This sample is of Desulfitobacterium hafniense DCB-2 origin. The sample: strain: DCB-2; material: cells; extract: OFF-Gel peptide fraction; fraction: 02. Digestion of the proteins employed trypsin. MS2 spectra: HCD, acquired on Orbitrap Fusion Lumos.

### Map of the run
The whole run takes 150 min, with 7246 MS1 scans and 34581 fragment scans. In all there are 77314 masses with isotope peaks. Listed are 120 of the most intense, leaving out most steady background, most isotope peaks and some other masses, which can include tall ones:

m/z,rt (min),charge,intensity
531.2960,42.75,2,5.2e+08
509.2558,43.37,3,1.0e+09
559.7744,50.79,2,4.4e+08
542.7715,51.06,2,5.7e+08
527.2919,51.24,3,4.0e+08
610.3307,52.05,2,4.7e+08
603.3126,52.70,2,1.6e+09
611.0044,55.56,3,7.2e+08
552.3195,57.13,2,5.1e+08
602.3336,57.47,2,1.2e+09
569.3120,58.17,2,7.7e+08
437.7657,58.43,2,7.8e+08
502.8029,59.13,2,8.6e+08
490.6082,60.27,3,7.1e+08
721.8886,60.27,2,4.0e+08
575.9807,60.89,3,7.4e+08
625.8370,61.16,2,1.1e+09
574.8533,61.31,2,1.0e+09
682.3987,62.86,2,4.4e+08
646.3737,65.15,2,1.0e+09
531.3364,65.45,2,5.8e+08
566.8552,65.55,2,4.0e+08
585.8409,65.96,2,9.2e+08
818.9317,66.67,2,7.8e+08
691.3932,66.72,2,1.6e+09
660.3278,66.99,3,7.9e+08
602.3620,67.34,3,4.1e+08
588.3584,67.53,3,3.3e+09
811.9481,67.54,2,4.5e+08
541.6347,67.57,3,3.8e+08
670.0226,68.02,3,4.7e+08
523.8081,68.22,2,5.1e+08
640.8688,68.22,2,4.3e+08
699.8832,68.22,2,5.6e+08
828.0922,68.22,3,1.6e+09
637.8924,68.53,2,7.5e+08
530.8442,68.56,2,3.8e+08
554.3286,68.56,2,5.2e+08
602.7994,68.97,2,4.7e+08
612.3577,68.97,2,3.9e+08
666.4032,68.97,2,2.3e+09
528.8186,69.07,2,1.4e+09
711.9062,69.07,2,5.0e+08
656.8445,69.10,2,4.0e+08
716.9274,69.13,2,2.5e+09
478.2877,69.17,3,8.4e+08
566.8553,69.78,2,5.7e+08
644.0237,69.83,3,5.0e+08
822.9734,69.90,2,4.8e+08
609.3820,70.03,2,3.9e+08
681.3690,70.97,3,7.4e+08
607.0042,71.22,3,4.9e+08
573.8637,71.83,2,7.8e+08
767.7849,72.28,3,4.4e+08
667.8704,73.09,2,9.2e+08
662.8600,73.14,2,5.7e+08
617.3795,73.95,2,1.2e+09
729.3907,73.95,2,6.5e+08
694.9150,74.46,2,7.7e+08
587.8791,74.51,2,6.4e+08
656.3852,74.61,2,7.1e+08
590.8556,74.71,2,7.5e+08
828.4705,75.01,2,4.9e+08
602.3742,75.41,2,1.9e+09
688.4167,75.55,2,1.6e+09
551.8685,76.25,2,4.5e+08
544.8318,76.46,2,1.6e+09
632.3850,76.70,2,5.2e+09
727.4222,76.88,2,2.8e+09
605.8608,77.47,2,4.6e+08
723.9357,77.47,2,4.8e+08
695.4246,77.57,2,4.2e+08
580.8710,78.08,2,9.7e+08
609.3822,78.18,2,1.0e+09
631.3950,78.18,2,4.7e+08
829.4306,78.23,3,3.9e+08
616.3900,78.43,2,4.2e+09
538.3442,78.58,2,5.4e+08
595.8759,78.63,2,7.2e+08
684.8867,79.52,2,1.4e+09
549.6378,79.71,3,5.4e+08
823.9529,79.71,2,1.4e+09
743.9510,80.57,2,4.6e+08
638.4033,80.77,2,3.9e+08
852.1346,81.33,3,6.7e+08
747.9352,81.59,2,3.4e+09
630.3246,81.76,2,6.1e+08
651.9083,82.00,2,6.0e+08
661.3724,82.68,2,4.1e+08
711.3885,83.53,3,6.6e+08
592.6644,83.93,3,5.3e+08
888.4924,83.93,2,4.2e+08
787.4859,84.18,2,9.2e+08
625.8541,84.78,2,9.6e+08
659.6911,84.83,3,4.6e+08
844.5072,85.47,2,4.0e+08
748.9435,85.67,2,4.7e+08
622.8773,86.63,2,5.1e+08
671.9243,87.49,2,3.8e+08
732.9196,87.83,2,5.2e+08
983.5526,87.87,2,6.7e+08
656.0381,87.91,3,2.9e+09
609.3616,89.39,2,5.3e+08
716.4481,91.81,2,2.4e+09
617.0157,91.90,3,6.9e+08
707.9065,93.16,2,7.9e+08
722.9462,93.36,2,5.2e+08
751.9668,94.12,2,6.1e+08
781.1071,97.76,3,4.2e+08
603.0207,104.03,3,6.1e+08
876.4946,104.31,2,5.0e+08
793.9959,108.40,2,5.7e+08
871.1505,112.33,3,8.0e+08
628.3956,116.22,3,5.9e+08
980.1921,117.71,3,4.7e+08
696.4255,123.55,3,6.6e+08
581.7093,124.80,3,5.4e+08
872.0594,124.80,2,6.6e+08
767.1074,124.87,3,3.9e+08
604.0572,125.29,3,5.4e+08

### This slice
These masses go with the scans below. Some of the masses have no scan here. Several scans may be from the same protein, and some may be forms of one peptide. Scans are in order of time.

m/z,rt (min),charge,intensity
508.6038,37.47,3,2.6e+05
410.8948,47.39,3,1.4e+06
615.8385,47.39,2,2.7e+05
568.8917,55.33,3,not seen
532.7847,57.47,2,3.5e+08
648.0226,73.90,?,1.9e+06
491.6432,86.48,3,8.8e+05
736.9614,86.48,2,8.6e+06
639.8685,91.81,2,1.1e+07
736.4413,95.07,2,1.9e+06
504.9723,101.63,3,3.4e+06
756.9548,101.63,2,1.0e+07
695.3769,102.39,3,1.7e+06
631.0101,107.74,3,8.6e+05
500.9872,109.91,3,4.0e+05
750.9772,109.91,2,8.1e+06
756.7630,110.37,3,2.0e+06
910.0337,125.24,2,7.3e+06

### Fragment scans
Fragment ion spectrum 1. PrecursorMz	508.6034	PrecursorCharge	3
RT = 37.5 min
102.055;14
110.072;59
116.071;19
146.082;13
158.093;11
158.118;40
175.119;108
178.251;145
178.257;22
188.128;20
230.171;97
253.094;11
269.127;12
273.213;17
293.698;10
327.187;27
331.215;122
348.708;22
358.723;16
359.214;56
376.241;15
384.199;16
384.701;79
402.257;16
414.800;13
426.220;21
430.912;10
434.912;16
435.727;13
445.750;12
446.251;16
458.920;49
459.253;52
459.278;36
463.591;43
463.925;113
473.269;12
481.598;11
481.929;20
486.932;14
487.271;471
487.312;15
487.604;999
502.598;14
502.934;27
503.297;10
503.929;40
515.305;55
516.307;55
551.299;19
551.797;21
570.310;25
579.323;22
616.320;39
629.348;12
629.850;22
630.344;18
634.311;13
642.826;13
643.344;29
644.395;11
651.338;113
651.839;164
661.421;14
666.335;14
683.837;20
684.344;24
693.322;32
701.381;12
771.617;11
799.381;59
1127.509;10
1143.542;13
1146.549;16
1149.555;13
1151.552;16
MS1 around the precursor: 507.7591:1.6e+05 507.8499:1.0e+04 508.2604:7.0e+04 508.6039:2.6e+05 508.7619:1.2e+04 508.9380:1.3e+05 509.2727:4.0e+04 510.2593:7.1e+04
Possible peptides:
  [+229.1629]-EQM[+15.9949]NDK[+229.1629]ER, strong, 95%
What each peak is: 102.06 is imm. E | 158.09 is y1-NH3 | 175.12 is y1 | 230.17 is cleaved tag | 331.22 is y3(2+) | 359.21 is b1 | 445.75 is y5(2+) | 459.28 is a2 | 487.27 is b2 | 502.60 is precursor-H2O(3+) | 570.31 is b3-CH4SO | 634.31 is b3 | 644.40 is y3-NH3 | 661.42 is y3 | 666.34 is b7-H2O(2+) | 799.38 is b5-CH4SO

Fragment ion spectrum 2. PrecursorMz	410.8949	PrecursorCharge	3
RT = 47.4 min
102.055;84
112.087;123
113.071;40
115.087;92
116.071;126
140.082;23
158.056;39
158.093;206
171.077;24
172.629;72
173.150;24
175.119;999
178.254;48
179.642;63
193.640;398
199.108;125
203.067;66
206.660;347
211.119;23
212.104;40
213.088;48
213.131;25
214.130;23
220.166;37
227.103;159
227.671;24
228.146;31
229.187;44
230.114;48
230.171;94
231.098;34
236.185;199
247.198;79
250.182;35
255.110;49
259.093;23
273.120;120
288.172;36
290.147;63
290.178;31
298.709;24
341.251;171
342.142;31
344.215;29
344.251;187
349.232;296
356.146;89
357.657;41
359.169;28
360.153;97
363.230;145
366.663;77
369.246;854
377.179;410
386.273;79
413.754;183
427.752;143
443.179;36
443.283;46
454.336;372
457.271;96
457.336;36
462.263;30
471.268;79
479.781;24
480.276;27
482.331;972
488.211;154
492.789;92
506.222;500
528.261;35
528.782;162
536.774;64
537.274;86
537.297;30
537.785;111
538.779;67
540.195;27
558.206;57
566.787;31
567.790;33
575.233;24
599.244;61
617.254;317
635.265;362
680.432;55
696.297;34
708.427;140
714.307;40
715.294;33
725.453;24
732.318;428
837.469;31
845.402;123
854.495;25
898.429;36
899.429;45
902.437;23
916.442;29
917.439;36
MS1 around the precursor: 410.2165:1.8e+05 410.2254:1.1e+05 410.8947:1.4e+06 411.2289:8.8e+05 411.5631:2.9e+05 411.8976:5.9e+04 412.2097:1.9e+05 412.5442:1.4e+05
Possible peptides:
  [+229.1629]-RLPEESDR, very strong, 99%
What each peak is: 102.06 is imm. E | 112.09 is imm. R-NH3 | 158.09 is y1-NH3 | 175.12 is y1 | 193.64 is b1(2+) | 199.11 is internal PE-CO | 203.07 is internal SD | 227.10 is internal PE | 230.17 is cleaved tag | 231.10 is internal EE-CO | 250.18 is b2(2+) | 259.09 is internal EE | 273.12 is y2-NH3 | 290.15 is y2 | 298.71 is b3(2+) | 356.15 is internal PEE | 357.66 is y6-H2O(2+) | 359.17 is y3-H2O | 360.15 is y3-NH3 | 363.23 is b4(2+) | 366.66 is y6(2+) | 377.18 is y3 | 386.27 is b1 | 427.75 is b5(2+) | 443.18 is internal PEES | 462.26 is b6-H2O(2+) | 471.27 is b6(2+) | 482.33 is b2-NH3 | 488.21 is y4-H2O | 506.22 is y4 | 528.78 is b7(2+) | 558.21 is internal PEESD | 617.25 is y5-H2O | 635.27 is y5 | 708.43 is b4-NH3 | 714.31 is y6-H2O | 715.29 is y6-NH3 | 725.45 is b4 | 732.32 is y6 | 837.47 is b5-NH3 | 845.40 is y7 | 854.50 is b5

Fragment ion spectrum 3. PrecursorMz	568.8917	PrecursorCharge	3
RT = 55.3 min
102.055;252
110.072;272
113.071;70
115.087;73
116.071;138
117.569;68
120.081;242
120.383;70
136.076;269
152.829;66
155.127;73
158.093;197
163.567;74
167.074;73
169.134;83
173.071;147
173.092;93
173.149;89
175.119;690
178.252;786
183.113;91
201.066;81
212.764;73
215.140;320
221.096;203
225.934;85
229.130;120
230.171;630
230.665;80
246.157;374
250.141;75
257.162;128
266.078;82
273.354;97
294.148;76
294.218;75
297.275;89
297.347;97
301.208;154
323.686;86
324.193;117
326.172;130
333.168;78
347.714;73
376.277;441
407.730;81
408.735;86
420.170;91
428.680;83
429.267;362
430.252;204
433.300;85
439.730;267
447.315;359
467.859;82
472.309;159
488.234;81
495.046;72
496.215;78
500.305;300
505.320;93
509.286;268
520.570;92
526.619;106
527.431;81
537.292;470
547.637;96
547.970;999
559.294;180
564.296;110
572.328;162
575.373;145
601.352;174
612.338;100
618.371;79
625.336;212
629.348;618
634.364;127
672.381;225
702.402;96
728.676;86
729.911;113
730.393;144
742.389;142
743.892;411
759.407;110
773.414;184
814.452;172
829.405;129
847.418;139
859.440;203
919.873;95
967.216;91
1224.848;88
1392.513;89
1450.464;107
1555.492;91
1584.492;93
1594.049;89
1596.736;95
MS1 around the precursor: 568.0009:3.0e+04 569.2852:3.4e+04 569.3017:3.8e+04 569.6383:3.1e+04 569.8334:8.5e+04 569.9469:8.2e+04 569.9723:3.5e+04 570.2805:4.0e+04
Possible peptides: unassigned

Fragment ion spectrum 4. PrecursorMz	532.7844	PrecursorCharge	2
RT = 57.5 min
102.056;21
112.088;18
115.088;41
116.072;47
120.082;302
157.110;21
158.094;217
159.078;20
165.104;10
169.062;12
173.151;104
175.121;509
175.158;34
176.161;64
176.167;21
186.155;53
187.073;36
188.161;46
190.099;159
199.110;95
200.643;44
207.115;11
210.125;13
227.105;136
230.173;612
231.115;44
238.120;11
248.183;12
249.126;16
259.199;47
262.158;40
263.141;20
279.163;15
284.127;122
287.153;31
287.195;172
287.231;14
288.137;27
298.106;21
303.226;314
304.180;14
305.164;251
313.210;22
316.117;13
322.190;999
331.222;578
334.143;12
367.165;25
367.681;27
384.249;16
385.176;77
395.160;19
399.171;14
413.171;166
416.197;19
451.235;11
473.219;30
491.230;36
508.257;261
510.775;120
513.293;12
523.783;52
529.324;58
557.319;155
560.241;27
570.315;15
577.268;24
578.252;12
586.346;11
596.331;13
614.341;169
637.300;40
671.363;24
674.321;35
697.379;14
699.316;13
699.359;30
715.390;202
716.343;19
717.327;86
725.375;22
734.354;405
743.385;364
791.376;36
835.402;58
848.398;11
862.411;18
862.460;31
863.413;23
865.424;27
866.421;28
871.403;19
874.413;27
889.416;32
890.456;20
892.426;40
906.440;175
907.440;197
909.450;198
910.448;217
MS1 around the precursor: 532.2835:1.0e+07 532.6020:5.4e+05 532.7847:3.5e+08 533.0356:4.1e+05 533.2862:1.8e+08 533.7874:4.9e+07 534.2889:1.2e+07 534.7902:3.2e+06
Possible peptides:
  [+229.1629]-TPEGEFR, very strong, 99%
What each peak is: 102.06 is imm. E | 112.09 is imm. R-NH3 | 120.08 is imm. F | 157.11 is y1-H2O | 158.09 is y1-NH3 | 159.08 is internal EG-CO | 169.06 is internal EG-H2O | 175.12 is y1 | 187.07 is internal EG | 199.11 is internal PE-CO | 227.11 is internal PE | 230.17 is cleaved tag | 284.13 is internal PEG | 298.11 is internal EGE-H2O | 303.23 is a1 | 304.18 is y2-H2O | 305.16 is y2-NH3 | 316.12 is internal EGE | 322.19 is y2 | 331.22 is b1 | 334.14 is internal GEF | 367.68 is y6(2+) | 413.17 is internal PEGE | 451.24 is y3 | 491.23 is y4-NH3 | 508.26 is y4 | 523.78 is precursor-H2O(2+) | 529.32 is a3 | 557.32 is b3 | 560.24 is internal PEGEF | 586.35 is a4 | 596.33 is b4-H2O | 614.34 is b4 | 637.30 is y5 | 715.39 is a5 | 716.34 is y6-H2O | 717.33 is y6-NH3 | 725.38 is b5-H2O | 734.35 is y6 | 743.39 is b5 | 862.46 is a6 | 890.46 is b6

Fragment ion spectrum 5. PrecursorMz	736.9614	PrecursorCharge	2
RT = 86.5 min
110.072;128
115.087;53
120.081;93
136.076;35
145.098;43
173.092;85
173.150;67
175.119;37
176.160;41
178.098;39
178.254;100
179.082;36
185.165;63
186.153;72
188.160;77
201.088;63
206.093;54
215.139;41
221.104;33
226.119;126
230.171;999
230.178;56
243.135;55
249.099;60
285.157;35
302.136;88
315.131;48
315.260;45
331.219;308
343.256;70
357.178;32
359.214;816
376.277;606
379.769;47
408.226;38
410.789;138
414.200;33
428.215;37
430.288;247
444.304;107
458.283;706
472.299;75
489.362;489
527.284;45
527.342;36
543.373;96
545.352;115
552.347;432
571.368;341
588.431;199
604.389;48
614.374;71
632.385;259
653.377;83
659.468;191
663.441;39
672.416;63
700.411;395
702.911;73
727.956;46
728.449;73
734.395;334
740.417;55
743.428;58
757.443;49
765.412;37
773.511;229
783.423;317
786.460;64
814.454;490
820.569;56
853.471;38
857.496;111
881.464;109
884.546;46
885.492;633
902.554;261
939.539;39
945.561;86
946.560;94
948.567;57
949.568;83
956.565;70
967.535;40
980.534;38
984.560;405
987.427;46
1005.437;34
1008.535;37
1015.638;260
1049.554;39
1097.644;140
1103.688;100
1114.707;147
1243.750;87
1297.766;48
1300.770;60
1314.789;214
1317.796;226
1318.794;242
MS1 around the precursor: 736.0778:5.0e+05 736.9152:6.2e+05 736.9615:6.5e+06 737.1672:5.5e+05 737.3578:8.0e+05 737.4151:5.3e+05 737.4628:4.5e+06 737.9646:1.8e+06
Possible peptides:
  [+229.1629]-EVIQ[+0.9840]NAVLK[+229.1629], very strong, 99%
What each peak is: 215.14 is internal IQ[+0.9840]-CO | 230.17 is cleaved tag | 243.14 is internal IQ[+0.9840] | 285.16 is internal NAV | 315.13 is internal Q[+0.9840]NA | 331.22 is a1 | 357.18 is internal IQ[+0.9840]N | 359.21 is b1 | 376.28 is y1 | 414.20 is internal Q[+0.9840]NAV | 428.22 is internal IQ[+0.9840]NA | 430.29 is a2 | 458.28 is b2 | 489.36 is y2 | 543.37 is a3 | 571.37 is b3 | 588.43 is y3 | 659.47 is y4 | 672.42 is a4 | 700.41 is b4 | 727.96 is precursor-H2O(2+) | 728.45 is precursor-NH3(2+) | 773.51 is y5 | 786.46 is a5 | 814.45 is b5 | 857.50 is a6 | 885.49 is b6 | 902.55 is y6 | 956.57 is a7 | 967.54 is b7-NH3 | 984.56 is b7 | 1015.64 is y7 | 1097.64 is b8 | 1114.71 is y8

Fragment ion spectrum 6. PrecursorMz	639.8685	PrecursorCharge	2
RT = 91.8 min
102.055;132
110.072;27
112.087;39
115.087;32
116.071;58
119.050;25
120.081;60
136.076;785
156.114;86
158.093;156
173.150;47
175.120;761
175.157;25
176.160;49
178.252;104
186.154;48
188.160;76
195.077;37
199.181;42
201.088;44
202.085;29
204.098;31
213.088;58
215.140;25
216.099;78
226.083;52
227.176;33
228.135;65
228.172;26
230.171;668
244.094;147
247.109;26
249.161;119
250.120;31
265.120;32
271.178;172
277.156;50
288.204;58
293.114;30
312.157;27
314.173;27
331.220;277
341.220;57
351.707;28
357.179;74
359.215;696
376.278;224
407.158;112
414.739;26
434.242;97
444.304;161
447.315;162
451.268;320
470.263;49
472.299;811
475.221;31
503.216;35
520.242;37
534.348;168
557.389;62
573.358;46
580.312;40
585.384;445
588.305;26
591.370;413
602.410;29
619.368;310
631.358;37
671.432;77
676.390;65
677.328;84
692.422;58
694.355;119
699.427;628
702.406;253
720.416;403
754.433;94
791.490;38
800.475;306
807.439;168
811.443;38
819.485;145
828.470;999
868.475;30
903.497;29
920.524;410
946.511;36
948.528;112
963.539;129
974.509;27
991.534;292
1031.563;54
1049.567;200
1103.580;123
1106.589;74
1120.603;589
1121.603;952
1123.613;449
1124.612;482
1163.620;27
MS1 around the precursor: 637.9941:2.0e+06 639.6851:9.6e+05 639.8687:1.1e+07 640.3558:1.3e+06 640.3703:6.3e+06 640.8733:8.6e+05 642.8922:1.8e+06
Possible peptides:
  [+229.1629]-ELLNEYLR, very strong, 99%
What each peak is: 102.06 is imm. E | 112.09 is imm. R-NH3 | 136.08 is imm. Y | 158.09 is y1-NH3 | 175.12 is y1 | 199.18 is internal LL-CO | 216.10 is internal NE-CO | 226.08 is internal NE-H2O | 227.18 is internal LL | 228.14 is internal LN | 230.17 is cleaved tag | 244.09 is internal NE | 249.16 is internal YL-CO | 265.12 is internal EY-CO | 271.18 is y2-NH3 | 277.16 is internal YL | 288.20 is y2 | 293.11 is internal EY | 331.22 is a1 | 341.22 is internal LLN | 357.18 is internal LNE | 359.22 is b1 | 407.16 is internal NEY | 434.24 is y3-NH3 | 444.30 is a2 | 451.27 is y3 | 470.26 is internal LLNE | 472.30 is b2 | 520.24 is internal LNEY | 557.39 is a3 | 580.31 is y4 | 585.38 is b3 | 631.36 is precursor-NH3(2+) | 671.43 is a4 | 677.33 is y5-NH3 | 694.36 is y5 | 699.43 is b4 | 800.48 is a5 | 807.44 is y6 | 811.44 is b5-NH3 | 828.47 is b5 | 903.50 is y7-NH3 | 920.52 is y7 | 963.54 is a6 | 974.51 is b6-NH3 | 991.53 is b6

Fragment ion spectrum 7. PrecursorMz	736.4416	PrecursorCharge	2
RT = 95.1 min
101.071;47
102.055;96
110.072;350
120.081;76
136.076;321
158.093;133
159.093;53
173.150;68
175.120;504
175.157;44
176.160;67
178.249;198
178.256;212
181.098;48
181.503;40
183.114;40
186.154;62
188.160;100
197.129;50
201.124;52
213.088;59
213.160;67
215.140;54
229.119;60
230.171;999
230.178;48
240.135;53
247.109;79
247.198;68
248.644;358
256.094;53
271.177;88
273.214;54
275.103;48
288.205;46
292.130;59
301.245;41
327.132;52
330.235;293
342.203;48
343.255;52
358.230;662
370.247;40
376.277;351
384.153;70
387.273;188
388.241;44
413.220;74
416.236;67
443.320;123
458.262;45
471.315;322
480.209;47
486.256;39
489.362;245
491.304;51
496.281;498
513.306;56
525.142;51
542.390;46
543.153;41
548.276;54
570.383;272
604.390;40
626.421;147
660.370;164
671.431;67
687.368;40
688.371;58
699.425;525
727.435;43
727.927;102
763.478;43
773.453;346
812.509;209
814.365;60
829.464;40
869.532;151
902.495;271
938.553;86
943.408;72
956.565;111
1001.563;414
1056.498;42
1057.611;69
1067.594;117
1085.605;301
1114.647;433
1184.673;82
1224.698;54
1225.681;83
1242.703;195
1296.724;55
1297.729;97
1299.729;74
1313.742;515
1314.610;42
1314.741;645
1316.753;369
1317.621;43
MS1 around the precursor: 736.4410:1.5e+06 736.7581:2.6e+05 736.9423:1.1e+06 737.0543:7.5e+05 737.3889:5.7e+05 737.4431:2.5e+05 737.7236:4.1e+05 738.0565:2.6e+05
Possible peptides:
  [+229.1629]-QIVEIGSEVLR, very strong, 99%
What each peak is: 101.07 is imm. Q | 102.06 is imm. E | 158.09 is y1-NH3 | 175.12 is y1 | 201.12 is internal VE-CO | 213.16 is internal IV | 229.12 is internal VE | 230.17 is cleaved tag | 271.18 is y2-NH3 | 288.21 is y2 | 330.24 is a1 | 342.20 is internal IVE | 358.23 is b1 | 370.25 is y3-NH3 | 387.27 is y3 | 443.32 is a2 | 471.32 is b2 | 542.39 is a3 | 570.38 is b3 | 660.37 is y6 | 671.43 is a4 | 699.43 is b4 | 727.44 is precursor-H2O(2+) | 727.93 is precursor-NH3(2+) | 773.45 is y7 | 812.51 is b5 | 869.53 is b6 | 902.50 is y8 | 938.55 is b7-H2O | 956.57 is b7 | 1001.56 is y9 | 1057.61 is a8 | 1067.59 is b8-H2O | 1085.61 is b8 | 1114.65 is y10 | 1184.67 is b9

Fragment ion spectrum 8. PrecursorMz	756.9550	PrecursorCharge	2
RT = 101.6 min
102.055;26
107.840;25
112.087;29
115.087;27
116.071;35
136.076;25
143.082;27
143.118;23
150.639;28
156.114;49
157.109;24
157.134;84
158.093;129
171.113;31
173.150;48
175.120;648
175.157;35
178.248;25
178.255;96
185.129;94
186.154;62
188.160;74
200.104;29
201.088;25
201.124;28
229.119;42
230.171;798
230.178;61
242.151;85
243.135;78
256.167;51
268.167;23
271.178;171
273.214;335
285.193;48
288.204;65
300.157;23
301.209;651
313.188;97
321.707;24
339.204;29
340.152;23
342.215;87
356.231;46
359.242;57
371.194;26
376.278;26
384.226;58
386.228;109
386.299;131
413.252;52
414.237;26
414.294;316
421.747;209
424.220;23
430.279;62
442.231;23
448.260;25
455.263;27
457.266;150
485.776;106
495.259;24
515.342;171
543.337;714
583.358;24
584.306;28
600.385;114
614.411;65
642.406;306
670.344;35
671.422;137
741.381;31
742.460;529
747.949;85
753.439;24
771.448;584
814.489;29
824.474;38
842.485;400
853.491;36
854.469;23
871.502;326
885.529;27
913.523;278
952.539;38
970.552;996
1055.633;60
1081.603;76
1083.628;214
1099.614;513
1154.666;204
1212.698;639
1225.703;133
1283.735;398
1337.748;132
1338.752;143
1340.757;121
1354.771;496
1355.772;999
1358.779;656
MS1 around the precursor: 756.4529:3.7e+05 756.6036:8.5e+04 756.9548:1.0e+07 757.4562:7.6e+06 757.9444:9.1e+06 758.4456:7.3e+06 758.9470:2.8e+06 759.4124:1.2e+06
Possible peptides:
  [+229.1629]-ALEVEAAGLAALR, very strong, 99%
What each peak is: 102.06 is imm. E | 112.09 is imm. R-NH3 | 115.09 is internal AA-CO | 143.08 is internal AA | 143.12 is internal GL-CO | 157.11 is y1-H2O | 157.13 is internal LA-CO | 158.09 is y1-NH3 | 171.11 is internal GL | 175.12 is y1 | 185.13 is internal LA | 200.10 is internal AAG | 201.09 is internal EA | 201.12 is internal EV-CO | 229.12 is internal EV | 230.17 is cleaved tag | 242.15 is internal AGL | 243.14 is internal LE | 256.17 is internal LAA | 271.18 is y2-NH3 | 273.21 is a1 | 288.20 is y2 | 300.16 is internal VEA | 301.21 is b1 | 313.19 is internal AAGL | 342.22 is y3-NH3 | 359.24 is y3 | 371.19 is internal VEAA | 386.30 is a2 | 413.25 is y4-NH3 | 414.29 is b2 | 430.28 is y4 | 515.34 is a3 | 543.34 is b3 | 583.36 is y6-NH3 | 600.39 is y6 | 614.41 is a4 | 642.41 is b4 | 671.42 is y7 | 742.46 is y8 | 747.95 is precursor-H2O(2+) | 753.44 is b5-H2O | 771.45 is b5 | 814.49 is a6 | 824.47 is b6-H2O | 842.49 is b6 | 853.49 is y9-H2O | 854.47 is y9-NH3 | 871.50 is y9 | 885.53 is a7 | 913.52 is b7 | 952.54 is b8-H2O | 970.55 is b8 | 1055.63 is a9 | 1081.60 is y11-H2O | 1083.63 is b9 | 1099.61 is y11 | 1154.67 is b10 | 1212.70 is y12 | 1225.70 is b11

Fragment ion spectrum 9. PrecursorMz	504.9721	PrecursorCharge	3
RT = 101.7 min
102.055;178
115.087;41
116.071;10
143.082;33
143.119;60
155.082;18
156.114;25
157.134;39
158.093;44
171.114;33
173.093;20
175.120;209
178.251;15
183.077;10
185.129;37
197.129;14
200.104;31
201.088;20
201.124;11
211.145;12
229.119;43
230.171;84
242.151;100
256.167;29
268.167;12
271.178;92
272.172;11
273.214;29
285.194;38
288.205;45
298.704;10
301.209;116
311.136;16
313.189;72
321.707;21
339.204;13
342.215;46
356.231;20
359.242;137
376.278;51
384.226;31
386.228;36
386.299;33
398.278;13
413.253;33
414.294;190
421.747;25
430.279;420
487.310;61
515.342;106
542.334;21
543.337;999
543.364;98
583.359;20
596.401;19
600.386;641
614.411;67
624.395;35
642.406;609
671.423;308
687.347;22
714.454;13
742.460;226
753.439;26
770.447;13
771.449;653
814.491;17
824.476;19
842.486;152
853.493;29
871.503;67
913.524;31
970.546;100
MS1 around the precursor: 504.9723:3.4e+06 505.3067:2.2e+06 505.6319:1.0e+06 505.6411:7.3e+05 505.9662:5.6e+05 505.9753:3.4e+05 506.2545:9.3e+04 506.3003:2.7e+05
Same neutral mass as scan 8, in a different charge state and at about the same time. The peaks in common include scan 8's y1, y2, y3, y4, y6, y7, y8 and y9.
Possible peptides:
  [+229.1629]-ALEVEAAGLAALR, very strong, 99%
What each peak is: 102.06 is imm. E | 115.09 is internal AA-CO | 143.08 is internal AA | 143.12 is internal GL-CO | 157.13 is internal LA-CO | 158.09 is y1-NH3 | 171.11 is internal GL | 173.09 is internal EA-CO | 175.12 is y1 | 183.08 is internal EA-H2O | 185.13 is internal LA | 200.10 is internal AAG | 201.09 is internal EA | 201.12 is internal EV-CO | 229.12 is internal EV | 230.17 is cleaved tag | 242.15 is internal AGL | 256.17 is internal LAA | 271.18 is y2-NH3 | 273.21 is a1 | 288.21 is y2 | 301.21 is b1 | 313.19 is internal AAGL | 342.22 is y3-NH3 | 359.24 is y3 | 386.30 is a2 | 413.25 is y4-NH3 | 414.29 is b2 | 430.28 is y4 | 515.34 is a3 | 543.34 is b3 | 543.36 is y5 | 583.36 is y6-NH3 | 600.39 is y6 | 614.41 is a4 | 624.40 is b4-H2O | 642.41 is b4 | 671.42 is y7 | 742.46 is y8 | 753.44 is b5-H2O | 771.45 is b5 | 814.49 is a6 | 824.48 is b6-H2O | 842.49 is b6 | 853.49 is y9-H2O | 871.50 is y9 | 913.52 is b7 | 970.55 is b8

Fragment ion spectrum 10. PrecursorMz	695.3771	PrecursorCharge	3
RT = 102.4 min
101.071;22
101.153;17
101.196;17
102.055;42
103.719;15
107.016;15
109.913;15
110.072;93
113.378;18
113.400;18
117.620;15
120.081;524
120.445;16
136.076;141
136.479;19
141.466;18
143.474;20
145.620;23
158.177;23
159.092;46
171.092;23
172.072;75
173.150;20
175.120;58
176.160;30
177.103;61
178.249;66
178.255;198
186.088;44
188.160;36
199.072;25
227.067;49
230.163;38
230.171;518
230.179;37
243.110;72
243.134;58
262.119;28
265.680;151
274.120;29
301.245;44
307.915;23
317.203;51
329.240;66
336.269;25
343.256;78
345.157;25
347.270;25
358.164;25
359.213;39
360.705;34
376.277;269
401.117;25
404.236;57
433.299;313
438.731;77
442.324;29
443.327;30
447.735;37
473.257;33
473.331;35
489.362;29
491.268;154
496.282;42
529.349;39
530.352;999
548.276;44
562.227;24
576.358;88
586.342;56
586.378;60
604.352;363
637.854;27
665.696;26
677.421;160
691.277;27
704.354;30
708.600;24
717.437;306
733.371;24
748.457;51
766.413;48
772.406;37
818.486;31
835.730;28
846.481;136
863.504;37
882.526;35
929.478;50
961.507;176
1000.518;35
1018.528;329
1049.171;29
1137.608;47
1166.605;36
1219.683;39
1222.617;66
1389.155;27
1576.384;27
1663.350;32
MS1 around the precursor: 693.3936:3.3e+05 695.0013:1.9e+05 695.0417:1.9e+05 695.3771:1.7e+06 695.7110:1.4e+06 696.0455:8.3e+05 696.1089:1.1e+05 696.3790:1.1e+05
Possible peptides:
  [+229.1629]-SSSLLEDGFGNAFPGK[+229.1629], very strong, 99%
What each peak is: 102.06 is imm. E | 120.08 is imm. F | 172.07 is internal GN | 186.09 is internal NA | 230.17 is cleaved tag | 243.11 is internal GNA | 243.13 is internal LE | 262.12 is internal GFG | 265.68 is y3(2+) | 317.20 is b1 | 358.16 is internal LED | 376.28 is y1 | 404.24 is b2 | 433.30 is y2 | 473.26 is b3-H2O | 491.27 is b3 | 530.35 is y3 | 576.36 is a4 | 586.34 is b4-H2O | 604.35 is b4 | 677.42 is y4 | 717.44 is b5 | 748.46 is y5 | 818.49 is a6 | 846.48 is b6 | 961.51 is b7 | 1000.52 is b8-H2O | 1018.53 is b8 | 1222.62 is b10

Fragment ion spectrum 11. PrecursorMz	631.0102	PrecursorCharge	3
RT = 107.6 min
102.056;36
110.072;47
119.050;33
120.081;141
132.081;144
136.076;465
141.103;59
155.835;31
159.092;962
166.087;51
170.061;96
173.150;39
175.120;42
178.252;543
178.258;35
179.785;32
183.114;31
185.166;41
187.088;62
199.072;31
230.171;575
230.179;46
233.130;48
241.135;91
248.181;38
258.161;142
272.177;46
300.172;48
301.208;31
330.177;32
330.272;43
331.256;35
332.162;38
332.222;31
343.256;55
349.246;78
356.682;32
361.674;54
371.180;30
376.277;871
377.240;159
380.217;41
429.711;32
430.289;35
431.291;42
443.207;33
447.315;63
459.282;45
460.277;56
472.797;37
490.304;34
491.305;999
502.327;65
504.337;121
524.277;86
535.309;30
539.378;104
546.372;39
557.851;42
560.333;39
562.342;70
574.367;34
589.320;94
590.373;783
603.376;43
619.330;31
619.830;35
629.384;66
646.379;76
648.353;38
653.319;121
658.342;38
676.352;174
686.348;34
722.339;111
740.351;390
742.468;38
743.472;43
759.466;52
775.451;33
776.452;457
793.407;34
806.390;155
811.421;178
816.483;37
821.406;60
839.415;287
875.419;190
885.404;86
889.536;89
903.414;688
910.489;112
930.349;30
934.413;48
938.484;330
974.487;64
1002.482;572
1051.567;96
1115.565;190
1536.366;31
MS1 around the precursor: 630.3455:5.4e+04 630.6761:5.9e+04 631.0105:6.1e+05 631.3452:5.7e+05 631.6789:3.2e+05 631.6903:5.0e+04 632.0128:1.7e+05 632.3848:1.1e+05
Possible peptides:
  [+229.1629]-FM[+15.9949]ESYVIWVDK[+229.1629], very strong, 99%
What each peak is: 102.06 is imm. E | 120.08 is imm. F | 136.08 is imm. Y | 159.09 is imm. W | 230.17 is cleaved tag | 272.18 is internal IW-CO | 300.17 is internal IW | 349.25 is a1 | 376.28 is y1 | 377.24 is b1 | 380.22 is y4-NH3(2+) | 460.28 is b2-CH4SO | 491.31 is y2 | 524.28 is b2 | 589.32 is b3-CH4SO | 590.37 is y3 | 653.32 is b3 | 676.35 is b4-CH4SO | 722.34 is b4-H2O | 740.35 is b4 | 776.45 is y4 | 839.42 is b5-CH4SO | 875.42 is a5 | 885.40 is b5-H2O | 889.54 is y5 | 903.41 is b5 | 938.48 is b6-CH4SO | 974.49 is a6 | 1002.48 is b6 | 1051.57 is b7-CH4SO | 1115.57 is b7

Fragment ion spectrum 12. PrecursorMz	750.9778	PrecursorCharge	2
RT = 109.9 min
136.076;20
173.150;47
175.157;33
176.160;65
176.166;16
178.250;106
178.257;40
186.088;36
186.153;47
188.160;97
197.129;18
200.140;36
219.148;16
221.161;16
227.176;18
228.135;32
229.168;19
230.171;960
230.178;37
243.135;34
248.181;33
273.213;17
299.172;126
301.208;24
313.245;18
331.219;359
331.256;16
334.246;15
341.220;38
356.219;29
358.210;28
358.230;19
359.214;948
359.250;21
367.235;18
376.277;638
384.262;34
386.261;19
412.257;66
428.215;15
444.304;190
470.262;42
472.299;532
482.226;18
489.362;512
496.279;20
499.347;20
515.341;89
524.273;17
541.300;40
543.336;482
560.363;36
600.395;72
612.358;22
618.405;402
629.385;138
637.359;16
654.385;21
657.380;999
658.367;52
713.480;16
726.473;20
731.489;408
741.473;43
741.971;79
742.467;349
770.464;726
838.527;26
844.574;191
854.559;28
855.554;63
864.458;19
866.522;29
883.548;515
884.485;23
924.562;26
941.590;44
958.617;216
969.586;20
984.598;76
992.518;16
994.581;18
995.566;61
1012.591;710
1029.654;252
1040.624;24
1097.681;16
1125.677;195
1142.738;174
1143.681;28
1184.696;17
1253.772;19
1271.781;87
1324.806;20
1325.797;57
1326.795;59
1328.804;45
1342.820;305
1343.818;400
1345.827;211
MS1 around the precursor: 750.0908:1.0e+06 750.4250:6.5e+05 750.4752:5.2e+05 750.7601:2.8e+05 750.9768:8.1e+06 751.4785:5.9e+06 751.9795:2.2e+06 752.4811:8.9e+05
Possible peptides:
  [+229.1629]-ELANLLEIK[+229.1629], very strong, 99%
What each peak is: 186.09 is internal AN | 200.14 is internal NL-CO | 227.18 is internal LL | 228.14 is internal NL | 230.17 is cleaved tag | 243.14 is internal LE | 299.17 is internal LAN | 331.22 is a1 | 341.22 is internal NLL | 356.22 is internal LLE | 359.21 is b1 | 359.25 is y1-NH3 | 376.28 is y1 | 412.26 is internal LANL | 444.30 is a2 | 470.26 is internal NLLE | 472.30 is b2 | 489.36 is y2 | 515.34 is a3 | 543.34 is b3 | 600.40 is y3-H2O | 618.41 is y3 | 629.39 is a4 | 657.38 is b4 | 713.48 is y4-H2O | 731.49 is y4 | 741.97 is precursor-H2O(2+) | 742.47 is precursor-NH3(2+) | 770.46 is b5 | 844.57 is y5 | 855.55 is a6 | 866.52 is b6-NH3 | 883.55 is b6 | 941.59 is y6-NH3 | 958.62 is y6 | 984.60 is a7 | 994.58 is b7-H2O | 995.57 is b7-NH3 | 1012.59 is b7 | 1029.65 is y7 | 1097.68 is a8 | 1125.68 is b8 | 1142.74 is y8

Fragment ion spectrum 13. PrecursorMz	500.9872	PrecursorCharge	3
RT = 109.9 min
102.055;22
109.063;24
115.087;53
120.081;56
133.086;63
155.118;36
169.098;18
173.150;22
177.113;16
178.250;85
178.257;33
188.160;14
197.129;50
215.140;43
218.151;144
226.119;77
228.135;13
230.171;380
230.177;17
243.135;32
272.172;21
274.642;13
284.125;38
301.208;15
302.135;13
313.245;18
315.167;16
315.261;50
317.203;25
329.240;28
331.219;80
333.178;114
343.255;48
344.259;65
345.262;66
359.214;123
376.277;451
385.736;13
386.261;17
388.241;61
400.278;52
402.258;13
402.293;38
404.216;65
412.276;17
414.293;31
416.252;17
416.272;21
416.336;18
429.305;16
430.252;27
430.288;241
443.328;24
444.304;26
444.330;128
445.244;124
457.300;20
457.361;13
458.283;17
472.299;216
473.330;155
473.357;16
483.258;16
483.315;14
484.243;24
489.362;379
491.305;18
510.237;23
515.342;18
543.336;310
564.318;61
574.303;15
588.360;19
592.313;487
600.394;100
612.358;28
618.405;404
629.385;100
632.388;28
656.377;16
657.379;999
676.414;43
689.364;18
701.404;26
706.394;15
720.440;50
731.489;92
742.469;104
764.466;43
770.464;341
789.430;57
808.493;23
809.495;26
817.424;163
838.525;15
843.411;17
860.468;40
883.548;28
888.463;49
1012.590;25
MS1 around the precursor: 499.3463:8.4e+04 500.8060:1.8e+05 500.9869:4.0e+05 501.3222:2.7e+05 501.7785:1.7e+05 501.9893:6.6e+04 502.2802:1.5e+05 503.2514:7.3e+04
Same neutral mass as scan 12, in a different charge state and at about the same time. Recurring here: scan 12's b4, b5, b6, b7, y1, y2, y3 and y4.
Possible peptides:
  [+229.1629]-ELANLLEIK[+229.1629], very strong, 99%
What each peak is: 102.06 is imm. E | 215.14 is internal LE-CO | 228.14 is internal NL | 230.17 is cleaved tag | 243.14 is internal LE | 331.22 is a1 | 359.21 is b1 | 376.28 is y1 | 444.30 is a2 | 472.30 is b2 | 489.36 is y2 | 515.34 is a3 | 543.34 is b3 | 600.39 is y3-H2O | 618.41 is y3 | 629.39 is a4 | 657.38 is b4 | 731.49 is y4 | 742.47 is a5 | 770.46 is b5 | 883.55 is b6 | 1012.59 is b7

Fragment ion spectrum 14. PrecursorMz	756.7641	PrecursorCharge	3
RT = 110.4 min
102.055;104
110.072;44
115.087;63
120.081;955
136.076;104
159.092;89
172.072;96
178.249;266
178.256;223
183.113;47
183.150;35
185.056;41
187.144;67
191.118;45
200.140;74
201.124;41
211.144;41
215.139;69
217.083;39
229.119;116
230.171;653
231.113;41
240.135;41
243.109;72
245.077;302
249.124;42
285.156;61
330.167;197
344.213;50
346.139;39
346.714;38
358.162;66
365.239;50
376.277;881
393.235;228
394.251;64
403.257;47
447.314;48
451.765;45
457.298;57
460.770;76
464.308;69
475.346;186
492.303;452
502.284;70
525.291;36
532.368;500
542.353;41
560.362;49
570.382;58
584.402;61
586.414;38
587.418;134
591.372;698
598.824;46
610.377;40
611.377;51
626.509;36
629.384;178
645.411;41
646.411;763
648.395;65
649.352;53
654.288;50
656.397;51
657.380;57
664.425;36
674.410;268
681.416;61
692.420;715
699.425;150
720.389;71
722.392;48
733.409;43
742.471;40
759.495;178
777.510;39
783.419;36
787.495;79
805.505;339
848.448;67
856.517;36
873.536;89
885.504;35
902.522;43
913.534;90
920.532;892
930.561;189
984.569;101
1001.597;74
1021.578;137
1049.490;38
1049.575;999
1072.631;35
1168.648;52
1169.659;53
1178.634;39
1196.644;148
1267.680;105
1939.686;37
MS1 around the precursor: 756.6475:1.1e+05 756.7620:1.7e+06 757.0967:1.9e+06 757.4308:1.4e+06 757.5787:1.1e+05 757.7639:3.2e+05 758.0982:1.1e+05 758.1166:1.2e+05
Possible peptides:
  [+229.1629]-YVVTLDEFAAGNINGVK[+229.1629], very strong, 99%
What each peak is: 102.06 is imm. E | 120.08 is imm. F | 136.08 is imm. Y | 172.07 is internal GN | 183.11 is internal VT-H2O | 187.14 is internal TL-CO | 201.12 is internal VT | 215.14 is internal TL | 217.08 is internal DE-CO | 229.12 is internal LD | 230.17 is cleaved tag | 243.11 is internal AGN | 245.08 is internal DE | 285.16 is internal GNI | 330.17 is internal TLD | 358.16 is internal LDE | 365.24 is a1 | 376.28 is y1 | 393.24 is b1 | 464.31 is a2 | 475.35 is y2 | 492.30 is b2 | 532.37 is y3 | 591.37 is b3 | 629.38 is y4-NH3 | 646.41 is y4 | 664.43 is a4 | 674.41 is b4-H2O | 692.42 is b4 | 742.47 is y5-NH3 | 759.50 is y5 | 777.51 is a5 | 787.50 is b5-H2O | 805.51 is b5 | 856.52 is y6-NH3 | 873.54 is y6 | 902.52 is b6-H2O | 913.53 is y7-NH3 | 920.53 is b6 | 930.56 is y7 | 984.57 is y8-NH3 | 1001.60 is y8 | 1021.58 is a7 | 1049.58 is b7 | 1072.63 is y9 | 1168.65 is a8 | 1169.66 is a8+i | 1178.63 is b8-H2O | 1196.64 is b8 | 1267.68 is b9

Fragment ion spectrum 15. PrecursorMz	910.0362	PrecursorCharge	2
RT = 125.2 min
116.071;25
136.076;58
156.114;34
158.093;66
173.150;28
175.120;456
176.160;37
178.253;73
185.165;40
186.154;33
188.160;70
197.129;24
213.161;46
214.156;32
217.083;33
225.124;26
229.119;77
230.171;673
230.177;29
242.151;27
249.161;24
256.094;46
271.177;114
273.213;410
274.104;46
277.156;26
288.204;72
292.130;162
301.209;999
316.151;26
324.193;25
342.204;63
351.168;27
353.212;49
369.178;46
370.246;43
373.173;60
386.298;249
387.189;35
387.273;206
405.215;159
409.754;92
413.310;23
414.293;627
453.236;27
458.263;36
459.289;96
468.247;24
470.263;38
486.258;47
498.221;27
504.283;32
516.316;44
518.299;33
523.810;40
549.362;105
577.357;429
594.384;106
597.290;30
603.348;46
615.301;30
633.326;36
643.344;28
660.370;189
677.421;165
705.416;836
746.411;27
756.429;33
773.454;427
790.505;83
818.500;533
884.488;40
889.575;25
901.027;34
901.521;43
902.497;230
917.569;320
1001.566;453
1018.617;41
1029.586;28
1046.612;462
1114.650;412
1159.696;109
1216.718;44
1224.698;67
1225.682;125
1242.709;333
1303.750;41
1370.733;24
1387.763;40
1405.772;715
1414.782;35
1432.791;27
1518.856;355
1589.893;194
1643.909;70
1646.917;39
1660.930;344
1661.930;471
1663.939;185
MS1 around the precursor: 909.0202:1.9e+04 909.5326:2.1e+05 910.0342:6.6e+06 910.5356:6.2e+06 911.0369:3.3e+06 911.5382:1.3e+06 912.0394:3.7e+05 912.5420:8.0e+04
Against scan 7, the neutral mass is about 347.19 Da heavier. Shared peaks include scan 7's y1, y2, y3, y6, y7, y8, y9 and y10. Moved by the same mass: scan 7's b1 to 705.42 (b4 here), b2 to 818.50 (b5 here), b3 to 917.57 (b6 here), b4 to 1046.61 (b7 here), b5 to 1159.70 (b8 here).
Possible peptides:
  [+229.1629]-AIYQIVEIGSEVLR, very strong, 99%
What each peak is: 136.08 is imm. Y | 158.09 is y1-NH3 | 175.12 is y1 | 185.17 is internal IV-CO | 213.16 is internal IV | 214.16 is internal QI-CO | 217.08 is internal SE | 229.12 is internal VE | 230.17 is cleaved tag | 242.15 is internal QI | 249.16 is internal IY-CO | 256.09 is internal GSE-H2O | 271.18 is y2-NH3 | 273.21 is a1 | 274.10 is internal GSE | 277.16 is internal IY | 288.20 is y2 | 292.13 is internal YQ | 301.21 is b1 | 316.15 is internal SEV | 324.19 is internal IVE-H2O | 342.20 is internal IVE | 370.25 is y3-NH3 | 373.17 is internal GSEV | 386.30 is a2 | 387.19 is internal EIGS | 387.27 is y3 | 405.22 is internal IYQ | 414.29 is b2 | 470.26 is internal QIVE | 504.28 is internal YQIV | 516.32 is y4 | 518.30 is internal IYQI | 549.36 is a3 | 577.36 is b3 | 603.35 is y5 | 643.34 is y6-NH3 | 660.37 is y6 | 677.42 is a4 | 705.42 is b4 | 756.43 is y7-NH3 | 773.45 is y7 | 790.51 is a5 | 818.50 is b5 | 884.49 is y8-H2O | 889.58 is a6 | 901.03 is precursor-H2O(2+) | 901.52 is precursor-NH3(2+) | 902.50 is y8 | 917.57 is b6 | 1001.57 is y9 | 1018.62 is a7 | 1029.59 is b7-NH3 | 1046.61 is b7 | 1114.65 is y10 | 1159.70 is b8 | 1216.72 is b9 | 1224.70 is y11-H2O | 1225.68 is y11-NH3 | 1242.71 is y11 | 1303.75 is b10 | 1387.76 is y12-H2O | 1405.77 is y12 | 1414.78 is b11-H2O | 1432.79 is b11 | 1518.86 is y13

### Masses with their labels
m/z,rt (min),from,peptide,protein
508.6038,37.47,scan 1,[+229.1629]-EQM[+15.9949]NDK[+229.1629]ER,ATPase (B8G0D2)
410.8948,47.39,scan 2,[+229.1629]-RLPEESDR,ATPase (B8G0D2)
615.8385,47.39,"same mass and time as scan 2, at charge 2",[+229.1629]-RLPEESDR,ATPase (B8G0D2)
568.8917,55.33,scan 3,unassigned,-
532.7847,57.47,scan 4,[+229.1629]-TPEGEFR,spoVG
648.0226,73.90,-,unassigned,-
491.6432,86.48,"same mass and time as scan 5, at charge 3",[+229.1629]-EVIQ[+0.9840]NAVLK[+229.1629],spoVG
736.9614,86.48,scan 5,[+229.1629]-EVIQ[+0.9840]NAVLK[+229.1629],spoVG
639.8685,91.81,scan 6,[+229.1629]-ELLNEYLR,ATPase (B8G0D2)
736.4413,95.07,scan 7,[+229.1629]-QIVEIGSEVLR,def
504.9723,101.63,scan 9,[+229.1629]-ALEVEAAGLAALR,GntR domain protein (B8FWM2)
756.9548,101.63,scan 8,[+229.1629]-ALEVEAAGLAALR,GntR domain protein (B8FWM2)
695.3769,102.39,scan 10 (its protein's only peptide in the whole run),[+229.1629]-SSSLLEDGFGNAFPGK[+229.1629],Pyruvate phosphate dikinase PEP/pyruvate-binding (B8FZN2) (rests on one peptide)
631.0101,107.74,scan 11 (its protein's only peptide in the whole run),[+229.1629]-FM[+15.9949]ESYVIWVDK[+229.1629],NADPH-dependent FMN reductase (B8FTA0) (rests on one peptide)
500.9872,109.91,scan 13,[+229.1629]-ELANLLEIK[+229.1629],ATPase (B8G0D2)
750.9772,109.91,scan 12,[+229.1629]-ELANLLEIK[+229.1629],ATPase (B8G0D2)
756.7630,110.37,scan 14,[+229.1629]-YVVTLDEFAAGNINGVK[+229.1629],ATPase (B8G0D2)
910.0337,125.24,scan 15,[+229.1629]-AIYQIVEIGSEVLR,def

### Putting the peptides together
- Scans 1, 2, 6, 12, 13 and 14: 5 peptides of ATPase (Dhaf_4874, B8G0D2). These scans cover residues 77-84, 161-168, 348-364 and 370-386 of its 399 residues.
- Scans 4 and 5: 2 peptides of Putative septation protein SpoVG (spoVG, B8FY54). These scans cover residues 52-58 and 70-78 of its 84 residues.
- Scans 7 and 15: 2 peptides of Peptide deformylase (def, B8FS81). These scans cover residues 2-15 of its 150 residues.